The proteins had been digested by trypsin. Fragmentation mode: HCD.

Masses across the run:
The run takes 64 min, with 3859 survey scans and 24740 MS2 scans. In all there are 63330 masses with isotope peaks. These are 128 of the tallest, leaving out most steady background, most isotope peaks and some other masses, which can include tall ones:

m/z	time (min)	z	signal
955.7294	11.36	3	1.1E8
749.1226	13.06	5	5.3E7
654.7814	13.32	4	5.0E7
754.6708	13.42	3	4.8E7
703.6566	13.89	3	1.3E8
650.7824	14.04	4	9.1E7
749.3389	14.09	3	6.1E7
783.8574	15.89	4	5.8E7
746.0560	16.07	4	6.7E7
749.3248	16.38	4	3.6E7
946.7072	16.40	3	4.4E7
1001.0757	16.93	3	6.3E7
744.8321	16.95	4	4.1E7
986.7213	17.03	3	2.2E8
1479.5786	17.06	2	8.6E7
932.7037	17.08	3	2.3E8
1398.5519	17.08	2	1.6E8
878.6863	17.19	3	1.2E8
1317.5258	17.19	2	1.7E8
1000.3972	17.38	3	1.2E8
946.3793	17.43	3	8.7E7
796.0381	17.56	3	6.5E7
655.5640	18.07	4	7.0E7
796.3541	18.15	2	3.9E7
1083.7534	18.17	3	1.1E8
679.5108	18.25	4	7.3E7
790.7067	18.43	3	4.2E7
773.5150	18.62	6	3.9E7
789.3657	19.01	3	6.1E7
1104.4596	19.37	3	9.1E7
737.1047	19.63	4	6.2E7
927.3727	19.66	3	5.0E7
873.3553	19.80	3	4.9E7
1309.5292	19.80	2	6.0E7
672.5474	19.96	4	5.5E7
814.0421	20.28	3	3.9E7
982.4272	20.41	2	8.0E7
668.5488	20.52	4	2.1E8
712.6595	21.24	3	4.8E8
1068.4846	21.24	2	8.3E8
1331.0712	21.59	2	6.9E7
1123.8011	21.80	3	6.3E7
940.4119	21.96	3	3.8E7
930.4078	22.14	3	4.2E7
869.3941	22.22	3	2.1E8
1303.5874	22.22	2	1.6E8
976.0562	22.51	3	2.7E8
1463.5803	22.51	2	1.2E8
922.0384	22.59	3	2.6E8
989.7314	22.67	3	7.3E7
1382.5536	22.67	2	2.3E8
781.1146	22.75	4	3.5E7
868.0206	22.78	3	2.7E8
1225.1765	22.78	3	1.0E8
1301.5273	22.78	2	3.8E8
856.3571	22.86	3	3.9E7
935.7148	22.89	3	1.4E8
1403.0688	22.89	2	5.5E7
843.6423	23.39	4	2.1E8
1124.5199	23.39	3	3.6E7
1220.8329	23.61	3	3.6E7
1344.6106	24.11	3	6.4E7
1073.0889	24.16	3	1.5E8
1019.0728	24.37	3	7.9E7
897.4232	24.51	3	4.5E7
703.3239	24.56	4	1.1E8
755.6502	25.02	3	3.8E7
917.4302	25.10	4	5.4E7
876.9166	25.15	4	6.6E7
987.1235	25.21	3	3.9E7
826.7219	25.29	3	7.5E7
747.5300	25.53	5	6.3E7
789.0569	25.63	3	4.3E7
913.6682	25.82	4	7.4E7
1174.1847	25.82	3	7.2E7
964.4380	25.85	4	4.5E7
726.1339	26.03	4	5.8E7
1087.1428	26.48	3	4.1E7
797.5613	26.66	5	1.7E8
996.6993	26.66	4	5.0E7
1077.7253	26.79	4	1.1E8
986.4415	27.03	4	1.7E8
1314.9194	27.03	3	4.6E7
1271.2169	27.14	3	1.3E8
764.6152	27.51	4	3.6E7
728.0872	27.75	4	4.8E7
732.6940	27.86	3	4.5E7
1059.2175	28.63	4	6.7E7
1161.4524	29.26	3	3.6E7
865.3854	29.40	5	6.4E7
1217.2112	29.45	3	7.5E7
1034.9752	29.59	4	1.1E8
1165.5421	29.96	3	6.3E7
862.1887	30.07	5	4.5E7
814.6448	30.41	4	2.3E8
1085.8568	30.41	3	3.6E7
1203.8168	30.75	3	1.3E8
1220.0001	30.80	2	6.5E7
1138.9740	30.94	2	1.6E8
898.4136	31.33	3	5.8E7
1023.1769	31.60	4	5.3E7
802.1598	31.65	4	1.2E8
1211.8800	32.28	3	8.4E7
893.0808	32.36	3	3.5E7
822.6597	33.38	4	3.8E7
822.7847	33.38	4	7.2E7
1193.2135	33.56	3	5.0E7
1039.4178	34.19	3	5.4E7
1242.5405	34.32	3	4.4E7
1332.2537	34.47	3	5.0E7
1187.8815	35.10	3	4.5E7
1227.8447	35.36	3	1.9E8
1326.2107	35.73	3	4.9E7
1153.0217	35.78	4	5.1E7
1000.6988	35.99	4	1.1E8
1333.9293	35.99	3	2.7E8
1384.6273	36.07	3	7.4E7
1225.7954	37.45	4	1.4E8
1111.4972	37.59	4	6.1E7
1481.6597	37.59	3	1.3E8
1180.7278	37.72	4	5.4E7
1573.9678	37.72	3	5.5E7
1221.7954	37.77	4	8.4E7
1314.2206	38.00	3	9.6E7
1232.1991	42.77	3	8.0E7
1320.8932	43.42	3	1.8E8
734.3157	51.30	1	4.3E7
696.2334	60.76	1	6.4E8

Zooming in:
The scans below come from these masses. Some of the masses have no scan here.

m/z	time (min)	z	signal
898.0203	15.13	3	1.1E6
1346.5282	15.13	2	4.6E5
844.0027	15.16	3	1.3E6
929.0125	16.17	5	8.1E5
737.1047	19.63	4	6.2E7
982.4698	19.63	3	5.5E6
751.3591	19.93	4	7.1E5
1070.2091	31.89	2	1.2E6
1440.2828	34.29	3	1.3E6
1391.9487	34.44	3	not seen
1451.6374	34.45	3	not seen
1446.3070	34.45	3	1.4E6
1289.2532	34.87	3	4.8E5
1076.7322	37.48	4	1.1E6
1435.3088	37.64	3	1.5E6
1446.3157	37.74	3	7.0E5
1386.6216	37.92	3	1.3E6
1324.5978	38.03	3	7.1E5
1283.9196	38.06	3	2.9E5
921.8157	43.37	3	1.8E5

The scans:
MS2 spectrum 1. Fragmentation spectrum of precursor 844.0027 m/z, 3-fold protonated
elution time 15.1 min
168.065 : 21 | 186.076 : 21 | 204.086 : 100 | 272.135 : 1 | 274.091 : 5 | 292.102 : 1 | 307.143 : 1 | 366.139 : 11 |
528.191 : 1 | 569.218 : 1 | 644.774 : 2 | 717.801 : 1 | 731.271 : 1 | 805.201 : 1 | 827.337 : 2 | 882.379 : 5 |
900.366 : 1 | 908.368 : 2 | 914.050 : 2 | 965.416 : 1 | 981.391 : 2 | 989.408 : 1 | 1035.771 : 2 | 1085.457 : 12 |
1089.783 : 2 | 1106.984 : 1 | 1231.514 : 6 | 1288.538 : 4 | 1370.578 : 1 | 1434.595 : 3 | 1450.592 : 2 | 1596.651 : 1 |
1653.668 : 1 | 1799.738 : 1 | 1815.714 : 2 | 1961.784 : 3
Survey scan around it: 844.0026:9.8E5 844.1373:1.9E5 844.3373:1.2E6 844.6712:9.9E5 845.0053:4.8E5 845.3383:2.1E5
Best hit: not identified

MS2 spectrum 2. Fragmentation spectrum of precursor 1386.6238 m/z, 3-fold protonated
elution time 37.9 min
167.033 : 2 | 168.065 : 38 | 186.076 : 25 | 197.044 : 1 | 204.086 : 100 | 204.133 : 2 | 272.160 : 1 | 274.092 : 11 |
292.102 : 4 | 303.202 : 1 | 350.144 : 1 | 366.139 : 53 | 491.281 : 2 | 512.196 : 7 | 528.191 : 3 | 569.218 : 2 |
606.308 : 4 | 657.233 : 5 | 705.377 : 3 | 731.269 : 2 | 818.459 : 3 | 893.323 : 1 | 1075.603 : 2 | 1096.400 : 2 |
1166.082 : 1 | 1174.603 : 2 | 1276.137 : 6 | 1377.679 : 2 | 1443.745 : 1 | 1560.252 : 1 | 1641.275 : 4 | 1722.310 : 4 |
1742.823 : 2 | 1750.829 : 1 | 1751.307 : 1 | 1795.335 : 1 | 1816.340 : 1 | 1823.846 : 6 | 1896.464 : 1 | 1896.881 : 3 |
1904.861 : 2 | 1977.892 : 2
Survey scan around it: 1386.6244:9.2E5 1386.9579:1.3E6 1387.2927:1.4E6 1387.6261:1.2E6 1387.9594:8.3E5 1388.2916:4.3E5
Best hit: GLTLQNSQWMNGTVIVDSTVGK carrying about 1810 Da of N-glycan of unsettled composition
Est. probability: 0.90
Alternative assignments: none
Fragment annotation: 168.065 -> HexNAc-2H2O oxonium, 186.076 -> HexNAc-H2O oxonium, 204.086 -> HexNAc oxonium, 204.133 -> y2, 272.160 -> b3, 303.202 -> y3, 366.139 -> HexHexNAc oxonium, 491.281 -> y5, 512.196 -> HexHexNAcFuc oxonium, 528.191 -> Hex2HexNAc oxonium, 606.308 -> y6, 705.377 -> y7, 818.459 -> y8, 1075.603 -> y11, 1174.603 -> Y0++, 1276.137 -> Y1++, 1377.679 -> Y2++

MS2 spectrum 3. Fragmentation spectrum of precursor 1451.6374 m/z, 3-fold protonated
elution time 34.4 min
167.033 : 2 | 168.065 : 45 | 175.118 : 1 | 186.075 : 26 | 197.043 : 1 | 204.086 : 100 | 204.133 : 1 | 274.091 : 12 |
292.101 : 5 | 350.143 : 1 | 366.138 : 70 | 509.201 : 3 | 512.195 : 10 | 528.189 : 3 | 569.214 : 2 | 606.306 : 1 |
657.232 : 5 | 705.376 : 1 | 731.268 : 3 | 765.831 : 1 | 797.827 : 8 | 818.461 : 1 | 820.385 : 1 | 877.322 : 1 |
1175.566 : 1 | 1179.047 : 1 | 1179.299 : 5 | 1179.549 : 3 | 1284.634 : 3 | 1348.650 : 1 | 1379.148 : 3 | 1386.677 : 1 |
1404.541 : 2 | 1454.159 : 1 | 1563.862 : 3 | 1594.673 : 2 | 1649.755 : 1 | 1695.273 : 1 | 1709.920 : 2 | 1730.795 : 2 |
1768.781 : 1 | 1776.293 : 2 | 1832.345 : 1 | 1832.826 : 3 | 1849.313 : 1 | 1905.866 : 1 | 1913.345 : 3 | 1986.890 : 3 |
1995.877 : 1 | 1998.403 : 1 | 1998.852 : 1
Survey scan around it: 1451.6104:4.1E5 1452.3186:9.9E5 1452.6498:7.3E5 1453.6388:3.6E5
Best hit: none found

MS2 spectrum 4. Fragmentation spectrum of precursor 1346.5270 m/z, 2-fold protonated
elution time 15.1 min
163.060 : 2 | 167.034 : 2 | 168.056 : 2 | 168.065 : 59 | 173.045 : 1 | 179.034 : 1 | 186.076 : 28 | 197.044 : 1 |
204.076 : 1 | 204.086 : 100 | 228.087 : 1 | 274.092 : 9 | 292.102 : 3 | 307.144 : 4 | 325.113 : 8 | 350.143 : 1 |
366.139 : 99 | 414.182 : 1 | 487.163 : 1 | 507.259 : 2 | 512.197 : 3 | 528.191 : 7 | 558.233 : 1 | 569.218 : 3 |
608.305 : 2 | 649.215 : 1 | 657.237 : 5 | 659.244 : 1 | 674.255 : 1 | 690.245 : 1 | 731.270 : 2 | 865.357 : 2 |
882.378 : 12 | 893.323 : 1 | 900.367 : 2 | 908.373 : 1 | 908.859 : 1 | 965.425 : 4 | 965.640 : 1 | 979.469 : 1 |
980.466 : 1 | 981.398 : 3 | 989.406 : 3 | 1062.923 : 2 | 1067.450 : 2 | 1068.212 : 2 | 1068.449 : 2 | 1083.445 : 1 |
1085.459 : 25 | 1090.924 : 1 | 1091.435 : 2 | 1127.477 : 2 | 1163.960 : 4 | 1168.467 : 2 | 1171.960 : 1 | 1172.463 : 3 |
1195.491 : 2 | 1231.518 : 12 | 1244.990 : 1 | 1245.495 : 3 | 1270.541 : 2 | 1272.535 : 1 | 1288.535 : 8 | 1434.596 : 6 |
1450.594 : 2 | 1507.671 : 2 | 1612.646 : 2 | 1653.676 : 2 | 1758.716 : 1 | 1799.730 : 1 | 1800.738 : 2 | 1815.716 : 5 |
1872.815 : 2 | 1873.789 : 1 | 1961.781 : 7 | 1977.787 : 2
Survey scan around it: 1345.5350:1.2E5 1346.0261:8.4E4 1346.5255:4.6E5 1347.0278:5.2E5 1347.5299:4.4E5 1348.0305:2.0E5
Best hit: C(+57.02)NTSLC(+57.02)K, glycosylated (about 1810 Da of glycan, composition uncertain)
Est. probability: 0.90
Alternative assignments: none
Fragment annotation: 168.065 -> HexNAc-2H2O oxonium, 186.076 -> HexNAc-H2O oxonium, 204.086 -> HexNAc oxonium, 307.144 -> y2, 366.139 -> HexHexNAc oxonium, 507.259 -> y4, 512.197 -> HexHexNAcFuc oxonium, 528.191 -> Hex2HexNAc oxonium, 558.233 -> b5-H2O, 608.305 -> y5, 882.378 -> Y0, 1085.459 -> Y1, 1231.518 -> Y1+Fuc, 1288.535 -> Y2, 1434.596 -> Y2+Fuc, 1450.594 -> Y3, 1612.646 -> Y4

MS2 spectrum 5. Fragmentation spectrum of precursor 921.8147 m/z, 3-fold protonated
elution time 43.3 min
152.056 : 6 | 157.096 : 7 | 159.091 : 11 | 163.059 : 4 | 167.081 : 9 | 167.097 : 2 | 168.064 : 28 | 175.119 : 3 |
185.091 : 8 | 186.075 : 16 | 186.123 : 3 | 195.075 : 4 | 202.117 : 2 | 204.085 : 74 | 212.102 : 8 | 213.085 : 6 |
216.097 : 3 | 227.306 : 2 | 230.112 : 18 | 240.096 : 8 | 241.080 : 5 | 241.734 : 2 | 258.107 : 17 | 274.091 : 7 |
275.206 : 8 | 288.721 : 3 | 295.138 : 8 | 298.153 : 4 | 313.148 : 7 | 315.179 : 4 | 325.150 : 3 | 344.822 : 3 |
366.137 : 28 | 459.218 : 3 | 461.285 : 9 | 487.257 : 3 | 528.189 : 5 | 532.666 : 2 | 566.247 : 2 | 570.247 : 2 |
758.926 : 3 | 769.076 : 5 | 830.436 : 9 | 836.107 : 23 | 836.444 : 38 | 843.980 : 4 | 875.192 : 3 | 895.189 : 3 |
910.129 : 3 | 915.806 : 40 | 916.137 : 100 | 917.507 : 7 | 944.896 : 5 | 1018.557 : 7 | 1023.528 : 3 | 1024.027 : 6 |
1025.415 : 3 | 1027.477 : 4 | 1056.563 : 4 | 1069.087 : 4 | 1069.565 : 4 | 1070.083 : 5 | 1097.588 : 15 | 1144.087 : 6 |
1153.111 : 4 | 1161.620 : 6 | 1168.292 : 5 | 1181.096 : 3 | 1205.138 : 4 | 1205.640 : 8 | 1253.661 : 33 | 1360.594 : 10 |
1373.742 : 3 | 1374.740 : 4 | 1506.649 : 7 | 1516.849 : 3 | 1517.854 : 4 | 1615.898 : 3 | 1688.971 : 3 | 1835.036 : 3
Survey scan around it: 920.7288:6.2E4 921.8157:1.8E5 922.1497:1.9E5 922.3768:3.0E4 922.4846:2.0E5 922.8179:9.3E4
Best hit: QEPSQGTTTFAVTSILRVAAEDWKK
Est. probability: 0.99
Alternative assignments: none
Fragment annotation: 157.096 -> internal-PS-CO, 159.091 -> immonium W, 167.081 -> internal-PS-H2O, 185.091 -> internal-PS, 216.097 -> internal-SQ, 230.112 -> a2, 240.096 -> b2-H2O, 241.080 -> b2-NH3, 258.107 -> b2, 275.206 -> y2, 295.138 -> internal-PSQ-H2O, 313.148 -> internal-PSQ, 315.179 -> internal-WK, 461.285 -> y3, 570.247 -> b5, 758.926 -> y13++, 836.107 -> y23+++, 836.444 -> y23+++ M+1, 843.980 -> y15++, 915.806 -> prec-H2O+++, 916.137 -> prec-NH3+++, 917.507 -> y16++, 1018.557 -> y18++, 1069.087 -> y19++, 1097.588 -> y20++, 1153.111 -> y21-NH3++, 1161.620 -> y21++, 1205.138 -> y22++, 1205.640 -> y22++ M+1, 1253.661 -> y23++, 1516.849 -> y13, 1517.854 -> y13 M+1, 1615.898 -> y14

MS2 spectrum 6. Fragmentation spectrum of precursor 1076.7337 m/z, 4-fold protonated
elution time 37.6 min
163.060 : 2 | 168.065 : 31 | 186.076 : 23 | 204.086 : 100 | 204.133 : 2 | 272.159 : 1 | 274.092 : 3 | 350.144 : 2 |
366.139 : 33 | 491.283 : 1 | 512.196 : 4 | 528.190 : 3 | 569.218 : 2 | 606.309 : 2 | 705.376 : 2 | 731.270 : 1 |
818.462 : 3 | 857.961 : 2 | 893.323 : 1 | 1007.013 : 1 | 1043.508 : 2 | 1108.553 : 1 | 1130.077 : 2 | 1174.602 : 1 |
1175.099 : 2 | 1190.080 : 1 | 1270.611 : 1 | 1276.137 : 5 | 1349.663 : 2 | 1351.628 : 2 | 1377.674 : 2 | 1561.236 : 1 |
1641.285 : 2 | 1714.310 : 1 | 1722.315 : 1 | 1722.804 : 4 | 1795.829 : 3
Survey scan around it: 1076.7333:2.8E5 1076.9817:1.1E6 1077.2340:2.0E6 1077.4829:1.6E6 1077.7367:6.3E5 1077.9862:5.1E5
Best hit: GLTLQNSQWMNGTVIVDSTVGK carrying about 1956 Da of N-glycan of unsettled composition
Est. probability: 0.90
Alternative assignments: none
Fragment annotation: 168.065 -> HexNAc-2H2O oxonium, 186.076 -> HexNAc-H2O oxonium, 204.086 -> HexNAc oxonium, 204.133 -> y2, 272.159 -> b3, 366.139 -> HexHexNAc oxonium, 491.283 -> y5, 512.196 -> HexHexNAcFuc oxonium, 528.190 -> Hex2HexNAc oxonium, 606.309 -> y6, 705.376 -> y7, 818.462 -> y8, 1174.602 -> Y0++, 1175.099 -> Y0++ M+1, 1276.137 -> Y1++, 1377.674 -> Y2++

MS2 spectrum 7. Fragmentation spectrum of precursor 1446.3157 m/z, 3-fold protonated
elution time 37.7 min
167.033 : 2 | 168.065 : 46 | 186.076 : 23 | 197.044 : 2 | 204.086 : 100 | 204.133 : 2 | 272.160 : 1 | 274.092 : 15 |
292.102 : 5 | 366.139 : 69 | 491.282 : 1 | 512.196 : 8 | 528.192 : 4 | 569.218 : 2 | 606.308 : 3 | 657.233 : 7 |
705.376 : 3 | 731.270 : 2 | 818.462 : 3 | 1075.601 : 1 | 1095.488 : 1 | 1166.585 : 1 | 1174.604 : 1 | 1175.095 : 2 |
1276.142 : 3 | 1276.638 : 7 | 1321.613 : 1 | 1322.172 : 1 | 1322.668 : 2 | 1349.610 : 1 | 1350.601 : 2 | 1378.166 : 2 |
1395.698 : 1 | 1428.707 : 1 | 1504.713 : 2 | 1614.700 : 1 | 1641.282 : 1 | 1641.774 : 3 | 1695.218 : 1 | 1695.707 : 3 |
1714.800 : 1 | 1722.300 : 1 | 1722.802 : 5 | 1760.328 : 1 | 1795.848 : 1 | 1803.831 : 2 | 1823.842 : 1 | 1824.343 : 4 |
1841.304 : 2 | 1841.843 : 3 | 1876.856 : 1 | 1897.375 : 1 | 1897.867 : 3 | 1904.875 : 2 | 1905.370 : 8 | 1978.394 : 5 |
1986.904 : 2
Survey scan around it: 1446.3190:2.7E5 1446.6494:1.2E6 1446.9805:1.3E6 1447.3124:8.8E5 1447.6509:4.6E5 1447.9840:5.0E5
Best hit: GLTLQNSQWMNGTVIVDSTVGK with an N-glycan of about 1988 Da, composition not settled, taking the precursor as the M+1 isotope peak
Est. probability: 0.90
Alternative assignments: none
Fragment annotation: 168.065 -> HexNAc-2H2O oxonium, 186.076 -> HexNAc-H2O oxonium, 204.086 -> HexNAc oxonium, 204.133 -> y2, 272.160 -> b3, 366.139 -> HexHexNAc oxonium, 491.282 -> y5, 528.192 -> Hex2HexNAc oxonium, 606.308 -> y6, 705.376 -> y7, 818.462 -> y8, 1075.601 -> y11, 1174.604 -> Y0++, 1276.142 -> Y1++, 1276.638 -> Y1++ M+1

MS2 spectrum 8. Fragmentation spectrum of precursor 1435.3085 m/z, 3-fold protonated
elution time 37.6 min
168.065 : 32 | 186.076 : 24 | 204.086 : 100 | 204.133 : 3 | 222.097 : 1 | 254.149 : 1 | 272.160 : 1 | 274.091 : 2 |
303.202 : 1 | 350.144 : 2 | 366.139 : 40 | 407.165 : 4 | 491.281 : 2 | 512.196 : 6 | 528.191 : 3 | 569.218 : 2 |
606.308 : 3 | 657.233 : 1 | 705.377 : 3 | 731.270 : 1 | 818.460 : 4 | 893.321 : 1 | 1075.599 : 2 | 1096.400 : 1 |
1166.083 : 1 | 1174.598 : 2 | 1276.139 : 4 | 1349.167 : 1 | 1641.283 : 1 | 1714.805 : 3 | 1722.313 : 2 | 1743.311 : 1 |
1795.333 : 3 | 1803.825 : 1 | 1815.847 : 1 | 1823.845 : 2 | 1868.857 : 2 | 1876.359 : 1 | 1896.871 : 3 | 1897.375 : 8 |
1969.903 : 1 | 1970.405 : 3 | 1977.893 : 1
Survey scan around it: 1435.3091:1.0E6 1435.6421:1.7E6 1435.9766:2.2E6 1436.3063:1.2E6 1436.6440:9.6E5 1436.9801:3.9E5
Best hit: GLTLQNSQWMNGTVIVDSTVGK carrying about 1956 Da of N-glycan of unsettled composition
Est. probability: 0.90
Alternative assignments: none
Fragment annotation: 168.065 -> HexNAc-2H2O oxonium, 186.076 -> HexNAc-H2O oxonium, 204.086 -> HexNAc oxonium, 204.133 -> y2, 254.149 -> b3-H2O, 272.160 -> b3, 303.202 -> y3, 366.139 -> HexHexNAc oxonium, 491.281 -> y5, 512.196 -> HexHexNAcFuc oxonium, 528.191 -> Hex2HexNAc oxonium, 606.308 -> y6, 705.377 -> y7, 818.460 -> y8, 1075.599 -> y11, 1174.598 -> Y0++, 1276.139 -> Y1++, 1349.167 -> Y1+Fuc++

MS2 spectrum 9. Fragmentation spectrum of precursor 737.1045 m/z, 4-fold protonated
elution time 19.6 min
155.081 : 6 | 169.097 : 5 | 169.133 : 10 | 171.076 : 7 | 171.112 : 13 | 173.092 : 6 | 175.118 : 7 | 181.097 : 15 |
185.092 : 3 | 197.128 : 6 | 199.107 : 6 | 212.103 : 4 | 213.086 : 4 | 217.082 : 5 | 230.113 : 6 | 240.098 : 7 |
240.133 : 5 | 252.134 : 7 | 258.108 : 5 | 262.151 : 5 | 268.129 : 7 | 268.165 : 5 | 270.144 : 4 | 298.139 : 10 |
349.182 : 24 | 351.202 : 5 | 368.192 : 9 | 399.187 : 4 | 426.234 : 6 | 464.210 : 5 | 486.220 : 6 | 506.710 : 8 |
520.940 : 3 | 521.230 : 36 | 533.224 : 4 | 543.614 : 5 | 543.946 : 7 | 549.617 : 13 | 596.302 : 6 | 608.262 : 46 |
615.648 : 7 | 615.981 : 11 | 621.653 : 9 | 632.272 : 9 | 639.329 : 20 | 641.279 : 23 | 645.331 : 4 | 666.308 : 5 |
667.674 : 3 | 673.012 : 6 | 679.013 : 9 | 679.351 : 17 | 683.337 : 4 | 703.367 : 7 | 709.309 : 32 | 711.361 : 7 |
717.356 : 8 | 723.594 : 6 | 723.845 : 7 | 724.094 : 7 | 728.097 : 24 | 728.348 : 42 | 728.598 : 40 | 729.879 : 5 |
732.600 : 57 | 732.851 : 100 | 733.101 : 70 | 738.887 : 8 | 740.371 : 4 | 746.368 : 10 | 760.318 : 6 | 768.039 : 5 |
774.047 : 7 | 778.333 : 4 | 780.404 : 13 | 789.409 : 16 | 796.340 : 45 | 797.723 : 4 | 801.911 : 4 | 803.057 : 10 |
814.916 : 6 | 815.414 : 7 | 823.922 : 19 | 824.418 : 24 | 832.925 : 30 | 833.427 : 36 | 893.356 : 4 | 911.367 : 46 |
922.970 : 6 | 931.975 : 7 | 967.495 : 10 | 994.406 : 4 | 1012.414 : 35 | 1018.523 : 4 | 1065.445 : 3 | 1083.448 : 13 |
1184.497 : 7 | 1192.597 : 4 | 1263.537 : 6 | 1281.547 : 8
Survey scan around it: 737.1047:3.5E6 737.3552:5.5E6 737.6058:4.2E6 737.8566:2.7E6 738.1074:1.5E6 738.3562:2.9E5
Best hit: QEKPAEKPAETPVATSPTATDSTSGDSSR
Est. probability: 0.99
Alternative assignments: none
Fragment annotation: 155.081 -> internal-AT-H2O, 169.097 -> internal-PA, 169.133 -> internal-PV-CO, 171.112 -> internal-VA, 173.092 -> internal-AT, 175.118 -> y1, 181.097 -> internal-TP-H2O, 185.092 -> b3-NH3++, 197.128 -> internal-PV, 199.107 -> internal-TP, 217.082 -> internal-TD, 230.113 -> a2, 240.098 -> b2-H2O, 252.134 -> internal-PTA-H2O, 258.108 -> b2, 262.151 -> y2, 268.165 -> internal-PVA, 270.144 -> internal-PTA, 298.139 -> internal-PAE, 349.182 -> y3, 368.192 -> b3-H2O, 399.187 -> internal-PAET, 426.234 -> internal-EKPA, 464.210 -> y4, 486.220 -> internal-PTATD, 506.710 -> y10++, 521.230 -> y5, 533.224 -> y11-H2O++, 596.302 -> b11-H2O++, 608.262 -> y6, 621.653 -> b18+++, 632.272 -> y13-H2O++, 641.279 -> y13++, 645.331 -> b19+++, 666.308 -> b6-NH3, 679.013 -> b20+++, 679.351 -> b20+++ M+1, 683.337 -> b6, 703.367 -> b13++, 709.309 -> y7, 717.356 -> b21+++, 729.879 -> b14-H2O++, 732.600 -> prec-H2O++++, 732.851 -> prec-NH3++++, 733.101 -> prec-NH3++++ M+1, 738.887 -> b14++, 746.368 -> b22+++, 778.333 -> y8-H2O, 780.404 -> b15-H2O++, 789.409 -> b15++, 796.340 -> y8, 823.922 -> b16-H2O++, 824.418 -> b16-NH3++, 832.925 -> b16++, 833.427 -> b16++ M+1, 893.356 -> y9-H2O, 911.367 -> y9, 922.970 -> b18-H2O++, 931.975 -> b18++, 967.495 -> b19++, 994.406 -> y10-H2O, 1012.414 -> y10, 1065.445 -> y11-H2O, 1083.448 -> y11, 1184.497 -> y12, 1263.537 -> y13-H2O, 1281.547 -> y13

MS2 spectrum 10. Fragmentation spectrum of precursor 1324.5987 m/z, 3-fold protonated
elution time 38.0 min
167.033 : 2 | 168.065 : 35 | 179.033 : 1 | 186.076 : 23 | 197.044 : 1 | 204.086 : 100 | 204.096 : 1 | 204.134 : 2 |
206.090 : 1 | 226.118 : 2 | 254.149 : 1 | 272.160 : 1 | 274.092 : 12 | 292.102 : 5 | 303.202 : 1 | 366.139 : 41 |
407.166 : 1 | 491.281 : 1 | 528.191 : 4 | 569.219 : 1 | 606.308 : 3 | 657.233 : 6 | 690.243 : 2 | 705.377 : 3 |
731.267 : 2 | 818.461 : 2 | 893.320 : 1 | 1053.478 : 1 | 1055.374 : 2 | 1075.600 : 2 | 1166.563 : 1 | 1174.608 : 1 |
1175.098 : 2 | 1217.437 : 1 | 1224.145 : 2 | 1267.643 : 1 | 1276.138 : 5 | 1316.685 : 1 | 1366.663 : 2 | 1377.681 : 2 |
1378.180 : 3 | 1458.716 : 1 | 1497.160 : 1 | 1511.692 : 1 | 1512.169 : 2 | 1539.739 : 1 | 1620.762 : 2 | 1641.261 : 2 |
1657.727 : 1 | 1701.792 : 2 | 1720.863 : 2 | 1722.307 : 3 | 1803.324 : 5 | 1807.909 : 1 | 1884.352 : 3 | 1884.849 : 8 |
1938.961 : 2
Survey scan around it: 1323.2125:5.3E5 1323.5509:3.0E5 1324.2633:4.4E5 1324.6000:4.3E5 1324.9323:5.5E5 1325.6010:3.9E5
Best hit: GLTLQNSQWMNGTVIVDSTVGK plus an N-glycan near 1623 Da; its composition is open, taking the precursor as the M+1 isotope peak
Est. probability: 0.90
Alternative assignments: none
Fragment annotation: 168.065 -> HexNAc-2H2O oxonium, 186.076 -> HexNAc-H2O oxonium, 204.086 -> HexNAc oxonium, 204.134 -> y2, 254.149 -> b3-H2O, 272.160 -> b3, 303.202 -> y3, 366.139 -> HexHexNAc oxonium, 491.281 -> y5, 528.191 -> Hex2HexNAc oxonium, 606.308 -> y6, 705.377 -> y7, 818.461 -> y8, 1075.600 -> y11, 1174.608 -> Y0++, 1276.138 -> Y1++, 1377.681 -> Y2++, 1378.180 -> Y2++ M+1, 1458.716 -> Y3++, 1539.739 -> Y4++, 1620.762 -> Y5++

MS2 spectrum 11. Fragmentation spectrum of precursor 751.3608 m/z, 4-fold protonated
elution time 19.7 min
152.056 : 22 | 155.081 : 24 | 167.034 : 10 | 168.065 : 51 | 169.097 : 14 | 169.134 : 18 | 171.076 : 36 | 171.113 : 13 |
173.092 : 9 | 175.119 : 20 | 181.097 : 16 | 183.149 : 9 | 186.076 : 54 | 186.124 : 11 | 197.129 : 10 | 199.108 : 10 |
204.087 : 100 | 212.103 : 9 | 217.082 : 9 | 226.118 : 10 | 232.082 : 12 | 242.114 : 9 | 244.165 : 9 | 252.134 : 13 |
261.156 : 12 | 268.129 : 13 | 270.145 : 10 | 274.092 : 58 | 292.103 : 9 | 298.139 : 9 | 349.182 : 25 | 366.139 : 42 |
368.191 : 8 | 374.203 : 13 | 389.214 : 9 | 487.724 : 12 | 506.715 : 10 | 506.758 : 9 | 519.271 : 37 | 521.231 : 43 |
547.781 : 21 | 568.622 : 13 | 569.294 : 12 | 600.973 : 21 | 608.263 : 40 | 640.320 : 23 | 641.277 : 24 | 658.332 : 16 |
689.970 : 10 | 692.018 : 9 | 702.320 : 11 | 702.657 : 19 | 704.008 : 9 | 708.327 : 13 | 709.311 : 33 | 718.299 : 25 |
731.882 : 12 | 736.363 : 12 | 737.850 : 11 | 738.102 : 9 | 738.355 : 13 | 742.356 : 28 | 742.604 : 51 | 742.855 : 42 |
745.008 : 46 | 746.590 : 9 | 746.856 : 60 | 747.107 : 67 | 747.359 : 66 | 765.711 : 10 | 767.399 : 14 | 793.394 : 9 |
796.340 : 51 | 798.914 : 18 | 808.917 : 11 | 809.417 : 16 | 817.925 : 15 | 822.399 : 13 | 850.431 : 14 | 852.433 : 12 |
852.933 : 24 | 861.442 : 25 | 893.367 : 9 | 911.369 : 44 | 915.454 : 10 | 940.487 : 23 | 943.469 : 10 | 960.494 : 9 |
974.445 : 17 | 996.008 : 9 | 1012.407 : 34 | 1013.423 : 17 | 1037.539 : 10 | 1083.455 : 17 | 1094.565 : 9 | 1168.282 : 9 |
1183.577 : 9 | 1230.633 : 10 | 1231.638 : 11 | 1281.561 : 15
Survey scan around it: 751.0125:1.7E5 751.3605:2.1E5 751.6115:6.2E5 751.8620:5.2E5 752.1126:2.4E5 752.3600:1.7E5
Best hit: QEKPAEK(+57.02)PAETPVATSPTATDSTSGDSSR
Est. probability: 0.20
Alternative assignments: QEK(+57.02)PAEKPAETPVATSPTATDSTSGDSSR, probability 0.05; QEKPAE(+57.02)KPAETPVATSPTATDSTSGDSSR, probability 0.05
Fragment annotation (best match): 175.119 -> y1, 252.134 -> internal-PTA-H2O, 270.145 -> internal-PTA, 298.139 -> internal-PAE, 349.182 -> y3, 368.191 -> b3-H2O, 506.715 -> y10++, 521.231 -> y5, 608.263 -> y6, 641.277 -> y13++, 709.311 -> y7, 731.882 -> b13++, 736.363 -> b21+++, 746.856 -> prec-H2O++++, 747.107 -> prec-NH3++++, 747.359 -> prec-NH3++++ M+1, 767.399 -> b14++, 796.340 -> y8, 808.917 -> b15-H2O++, 809.417 -> b15-NH3++, 817.925 -> b15++, 850.431 -> b7-H2O, 852.433 -> b16-H2O++, 852.933 -> b16-NH3++, 861.442 -> b16++, 893.367 -> y9-H2O, 911.369 -> y9, 960.494 -> b18++, 996.008 -> b19++, 1012.407 -> y10, 1037.539 -> b20-H2O++, 1083.455 -> y11, 1281.561 -> y13

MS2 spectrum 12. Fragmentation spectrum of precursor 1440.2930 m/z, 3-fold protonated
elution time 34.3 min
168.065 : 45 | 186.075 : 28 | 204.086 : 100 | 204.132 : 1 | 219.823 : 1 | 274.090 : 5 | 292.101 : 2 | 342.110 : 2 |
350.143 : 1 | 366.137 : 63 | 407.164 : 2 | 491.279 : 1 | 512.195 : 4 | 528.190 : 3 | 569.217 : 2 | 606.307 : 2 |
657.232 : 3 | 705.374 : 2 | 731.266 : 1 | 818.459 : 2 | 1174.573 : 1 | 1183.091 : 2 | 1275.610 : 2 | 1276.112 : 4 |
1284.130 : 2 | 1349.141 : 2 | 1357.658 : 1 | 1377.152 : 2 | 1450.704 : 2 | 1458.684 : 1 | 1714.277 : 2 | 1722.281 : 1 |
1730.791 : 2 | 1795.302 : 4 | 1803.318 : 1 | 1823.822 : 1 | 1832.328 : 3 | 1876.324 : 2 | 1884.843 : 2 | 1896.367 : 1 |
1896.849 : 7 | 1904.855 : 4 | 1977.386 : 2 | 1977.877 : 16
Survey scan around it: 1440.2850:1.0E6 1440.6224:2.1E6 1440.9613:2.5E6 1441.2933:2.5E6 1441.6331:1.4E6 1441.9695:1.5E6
Best hit: no reliable match

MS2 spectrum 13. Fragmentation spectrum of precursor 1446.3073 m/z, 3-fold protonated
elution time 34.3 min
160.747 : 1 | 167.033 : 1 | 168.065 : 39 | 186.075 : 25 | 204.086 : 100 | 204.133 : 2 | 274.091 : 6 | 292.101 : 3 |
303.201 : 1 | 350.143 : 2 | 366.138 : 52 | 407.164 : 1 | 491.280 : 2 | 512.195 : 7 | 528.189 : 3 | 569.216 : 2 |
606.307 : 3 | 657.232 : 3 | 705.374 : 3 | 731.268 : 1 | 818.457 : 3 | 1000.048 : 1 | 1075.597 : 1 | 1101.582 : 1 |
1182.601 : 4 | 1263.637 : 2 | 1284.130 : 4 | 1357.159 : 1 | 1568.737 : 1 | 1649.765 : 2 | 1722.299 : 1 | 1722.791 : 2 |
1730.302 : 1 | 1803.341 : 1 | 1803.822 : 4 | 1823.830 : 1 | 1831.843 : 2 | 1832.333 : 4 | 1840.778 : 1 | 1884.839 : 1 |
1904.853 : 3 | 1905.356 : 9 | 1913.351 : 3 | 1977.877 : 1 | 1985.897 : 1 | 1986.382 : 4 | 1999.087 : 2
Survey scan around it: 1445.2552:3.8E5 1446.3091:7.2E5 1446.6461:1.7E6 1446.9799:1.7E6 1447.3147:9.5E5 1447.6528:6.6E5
Best hit: GLTLQNSQWM(+15.99)NGTVIVDSTVGK with an N-glycan of about 1972 Da, composition not settled, taking the precursor as the M+1 isotope peak
Est. probability: 0.90
Alternative assignments: none
Fragment annotation: 168.065 -> HexNAc-2H2O oxonium, 186.075 -> HexNAc-H2O oxonium, 204.086 -> HexNAc oxonium, 204.133 -> y2, 303.201 -> y3, 366.138 -> HexHexNAc oxonium, 491.280 -> y5, 512.195 -> HexHexNAcFuc oxonium, 528.189 -> Hex2HexNAc oxonium, 606.307 -> y6, 705.374 -> y7, 818.457 -> y8, 1075.597 -> y11, 1182.601 -> Y0++, 1284.130 -> Y1++, 1357.159 -> Y1+Fuc++

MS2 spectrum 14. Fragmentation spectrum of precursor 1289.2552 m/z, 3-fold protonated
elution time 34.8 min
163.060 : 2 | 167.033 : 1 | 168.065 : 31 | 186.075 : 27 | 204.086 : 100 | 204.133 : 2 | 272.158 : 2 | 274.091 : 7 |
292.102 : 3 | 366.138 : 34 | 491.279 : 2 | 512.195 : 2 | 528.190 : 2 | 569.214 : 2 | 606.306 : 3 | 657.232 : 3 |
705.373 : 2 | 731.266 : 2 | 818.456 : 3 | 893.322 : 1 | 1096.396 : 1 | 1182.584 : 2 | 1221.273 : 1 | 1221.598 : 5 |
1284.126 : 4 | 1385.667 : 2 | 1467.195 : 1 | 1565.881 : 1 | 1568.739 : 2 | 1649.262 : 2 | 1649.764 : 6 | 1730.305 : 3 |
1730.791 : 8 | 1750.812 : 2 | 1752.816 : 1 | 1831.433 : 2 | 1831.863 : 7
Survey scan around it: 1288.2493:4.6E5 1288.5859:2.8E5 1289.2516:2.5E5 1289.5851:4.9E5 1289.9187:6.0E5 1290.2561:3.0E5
Best hit: GLTLQNSQWM(+15.99)NGTVIVDSTVGK plus an N-glycan near 1502 Da; its composition is open
Est. probability: 0.90
Alternative assignments: none
Fragment annotation: 168.065 -> HexNAc-2H2O oxonium, 186.075 -> HexNAc-H2O oxonium, 204.086 -> HexNAc oxonium, 204.133 -> y2, 272.158 -> b3, 366.138 -> HexHexNAc oxonium, 491.279 -> y5, 528.190 -> Hex2HexNAc oxonium, 606.306 -> y6, 705.373 -> y7, 818.456 -> y8, 1182.584 -> Y0++, 1284.126 -> Y1++, 1385.667 -> Y2++

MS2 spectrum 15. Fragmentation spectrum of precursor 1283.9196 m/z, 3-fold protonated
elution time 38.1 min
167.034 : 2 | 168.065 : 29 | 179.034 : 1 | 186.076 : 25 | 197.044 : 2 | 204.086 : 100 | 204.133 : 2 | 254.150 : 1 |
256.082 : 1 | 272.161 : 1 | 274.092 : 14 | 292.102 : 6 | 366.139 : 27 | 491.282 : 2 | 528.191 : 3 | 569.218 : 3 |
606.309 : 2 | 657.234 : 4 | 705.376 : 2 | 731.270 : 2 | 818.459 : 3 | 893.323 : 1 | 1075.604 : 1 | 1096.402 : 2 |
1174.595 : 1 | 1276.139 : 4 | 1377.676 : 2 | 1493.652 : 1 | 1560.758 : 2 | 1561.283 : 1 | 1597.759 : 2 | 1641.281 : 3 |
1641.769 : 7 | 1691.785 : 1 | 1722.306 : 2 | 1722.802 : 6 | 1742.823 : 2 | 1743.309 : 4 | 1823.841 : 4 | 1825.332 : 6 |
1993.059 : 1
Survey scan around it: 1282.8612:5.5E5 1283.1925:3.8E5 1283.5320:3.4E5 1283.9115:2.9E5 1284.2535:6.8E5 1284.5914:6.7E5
Best hit: GLTLQNSQWMNGTVIVDSTVGK plus an N-glycan near 1502 Da; its composition is open
Est. probability: 0.90
Alternative assignments: none
Fragment annotation: 168.065 -> HexNAc-2H2O oxonium, 186.076 -> HexNAc-H2O oxonium, 204.086 -> HexNAc oxonium, 204.133 -> y2, 254.150 -> b3-H2O, 272.161 -> b3, 366.139 -> HexHexNAc oxonium, 491.282 -> y5, 528.191 -> Hex2HexNAc oxonium, 606.309 -> y6, 705.376 -> y7, 818.459 -> y8, 1075.604 -> y11, 1174.595 -> Y0++, 1276.139 -> Y1++, 1377.676 -> Y2++

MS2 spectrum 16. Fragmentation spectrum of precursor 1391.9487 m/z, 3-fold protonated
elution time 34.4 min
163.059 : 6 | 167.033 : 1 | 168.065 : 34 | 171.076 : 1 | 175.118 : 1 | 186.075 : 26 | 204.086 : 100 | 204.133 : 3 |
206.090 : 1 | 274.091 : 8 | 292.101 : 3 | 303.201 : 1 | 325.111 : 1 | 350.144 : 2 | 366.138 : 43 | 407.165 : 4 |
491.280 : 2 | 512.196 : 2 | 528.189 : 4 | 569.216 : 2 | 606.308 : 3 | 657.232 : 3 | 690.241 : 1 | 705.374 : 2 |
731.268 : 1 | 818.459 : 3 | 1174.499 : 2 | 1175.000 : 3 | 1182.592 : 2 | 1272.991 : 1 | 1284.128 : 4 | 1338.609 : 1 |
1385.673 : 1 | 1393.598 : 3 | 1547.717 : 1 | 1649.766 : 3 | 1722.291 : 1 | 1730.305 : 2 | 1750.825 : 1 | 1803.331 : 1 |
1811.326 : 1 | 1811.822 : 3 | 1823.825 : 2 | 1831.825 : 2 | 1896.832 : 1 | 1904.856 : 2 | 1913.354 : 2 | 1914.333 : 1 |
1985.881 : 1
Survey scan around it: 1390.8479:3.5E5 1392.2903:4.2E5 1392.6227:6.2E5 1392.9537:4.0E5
Best hit: GLTLQNSQWM(+15.99)NGTVIVDSTVGK with an N-glycan of about 1810 Da, composition not settled
Est. probability: 0.90
Alternative assignments: none
Fragment annotation: 168.065 -> HexNAc-2H2O oxonium, 186.075 -> HexNAc-H2O oxonium, 204.086 -> HexNAc oxonium, 204.133 -> y2, 303.201 -> y3, 366.138 -> HexHexNAc oxonium, 491.280 -> y5, 512.196 -> HexHexNAcFuc oxonium, 528.189 -> Hex2HexNAc oxonium, 606.308 -> y6, 705.374 -> y7, 818.459 -> y8, 1182.592 -> Y0++, 1284.128 -> Y1++, 1385.673 -> Y2++, 1547.717 -> Y4++

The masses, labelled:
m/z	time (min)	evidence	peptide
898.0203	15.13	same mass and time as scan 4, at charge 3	C(+57.02)NTSLC(+57.02)K plus an N-glycan near 1810 Da; its composition is open
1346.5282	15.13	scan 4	C(+57.02)NTSLC(+57.02)K, glycosylated (about 1810 Da of glycan, composition uncertain)
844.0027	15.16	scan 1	no label
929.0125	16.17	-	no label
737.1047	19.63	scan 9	QEKPAEKPAETPVATSPTATDSTSGDSSR
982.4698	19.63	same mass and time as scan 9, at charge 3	QEKPAEKPAETPVATSPTATDSTSGDSSR
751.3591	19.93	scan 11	QEKPAEK(+57.02)PAETPVATSPTATDSTSGDSSR (only a guess)
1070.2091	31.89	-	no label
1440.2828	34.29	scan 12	no label
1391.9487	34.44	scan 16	GLTLQNSQWM(+15.99)NGTVIVDSTVGK with an N-glycan of about 1810 Da, composition not settled
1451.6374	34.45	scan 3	no label
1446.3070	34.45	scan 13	GLTLQNSQWM(+15.99)NGTVIVDSTVGK, glycosylated (about 1972 Da of glycan, composition uncertain), taking the precursor as the M+1 isotope peak
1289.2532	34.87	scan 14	GLTLQNSQWM(+15.99)NGTVIVDSTVGK carrying about 1502 Da of N-glycan of unsettled composition
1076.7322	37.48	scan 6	GLTLQNSQWMNGTVIVDSTVGK plus an N-glycan near 1956 Da; its composition is open
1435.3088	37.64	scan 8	GLTLQNSQWMNGTVIVDSTVGK carrying about 1956 Da of N-glycan of unsettled composition
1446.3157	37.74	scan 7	GLTLQNSQWMNGTVIVDSTVGK plus an N-glycan near 1988 Da; its composition is open, taking the precursor as the M+1 isotope peak
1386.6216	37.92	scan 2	GLTLQNSQWMNGTVIVDSTVGK, glycosylated (about 1810 Da of glycan, composition uncertain)
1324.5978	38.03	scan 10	GLTLQNSQWMNGTVIVDSTVGK with an N-glycan of about 1623 Da, composition not settled, taking the precursor as the M+1 isotope peak
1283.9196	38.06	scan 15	GLTLQNSQWMNGTVIVDSTVGK carrying about 1502 Da of N-glycan of unsettled composition
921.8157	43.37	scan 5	QEPSQGTTTFAVTSILRVAAEDWKK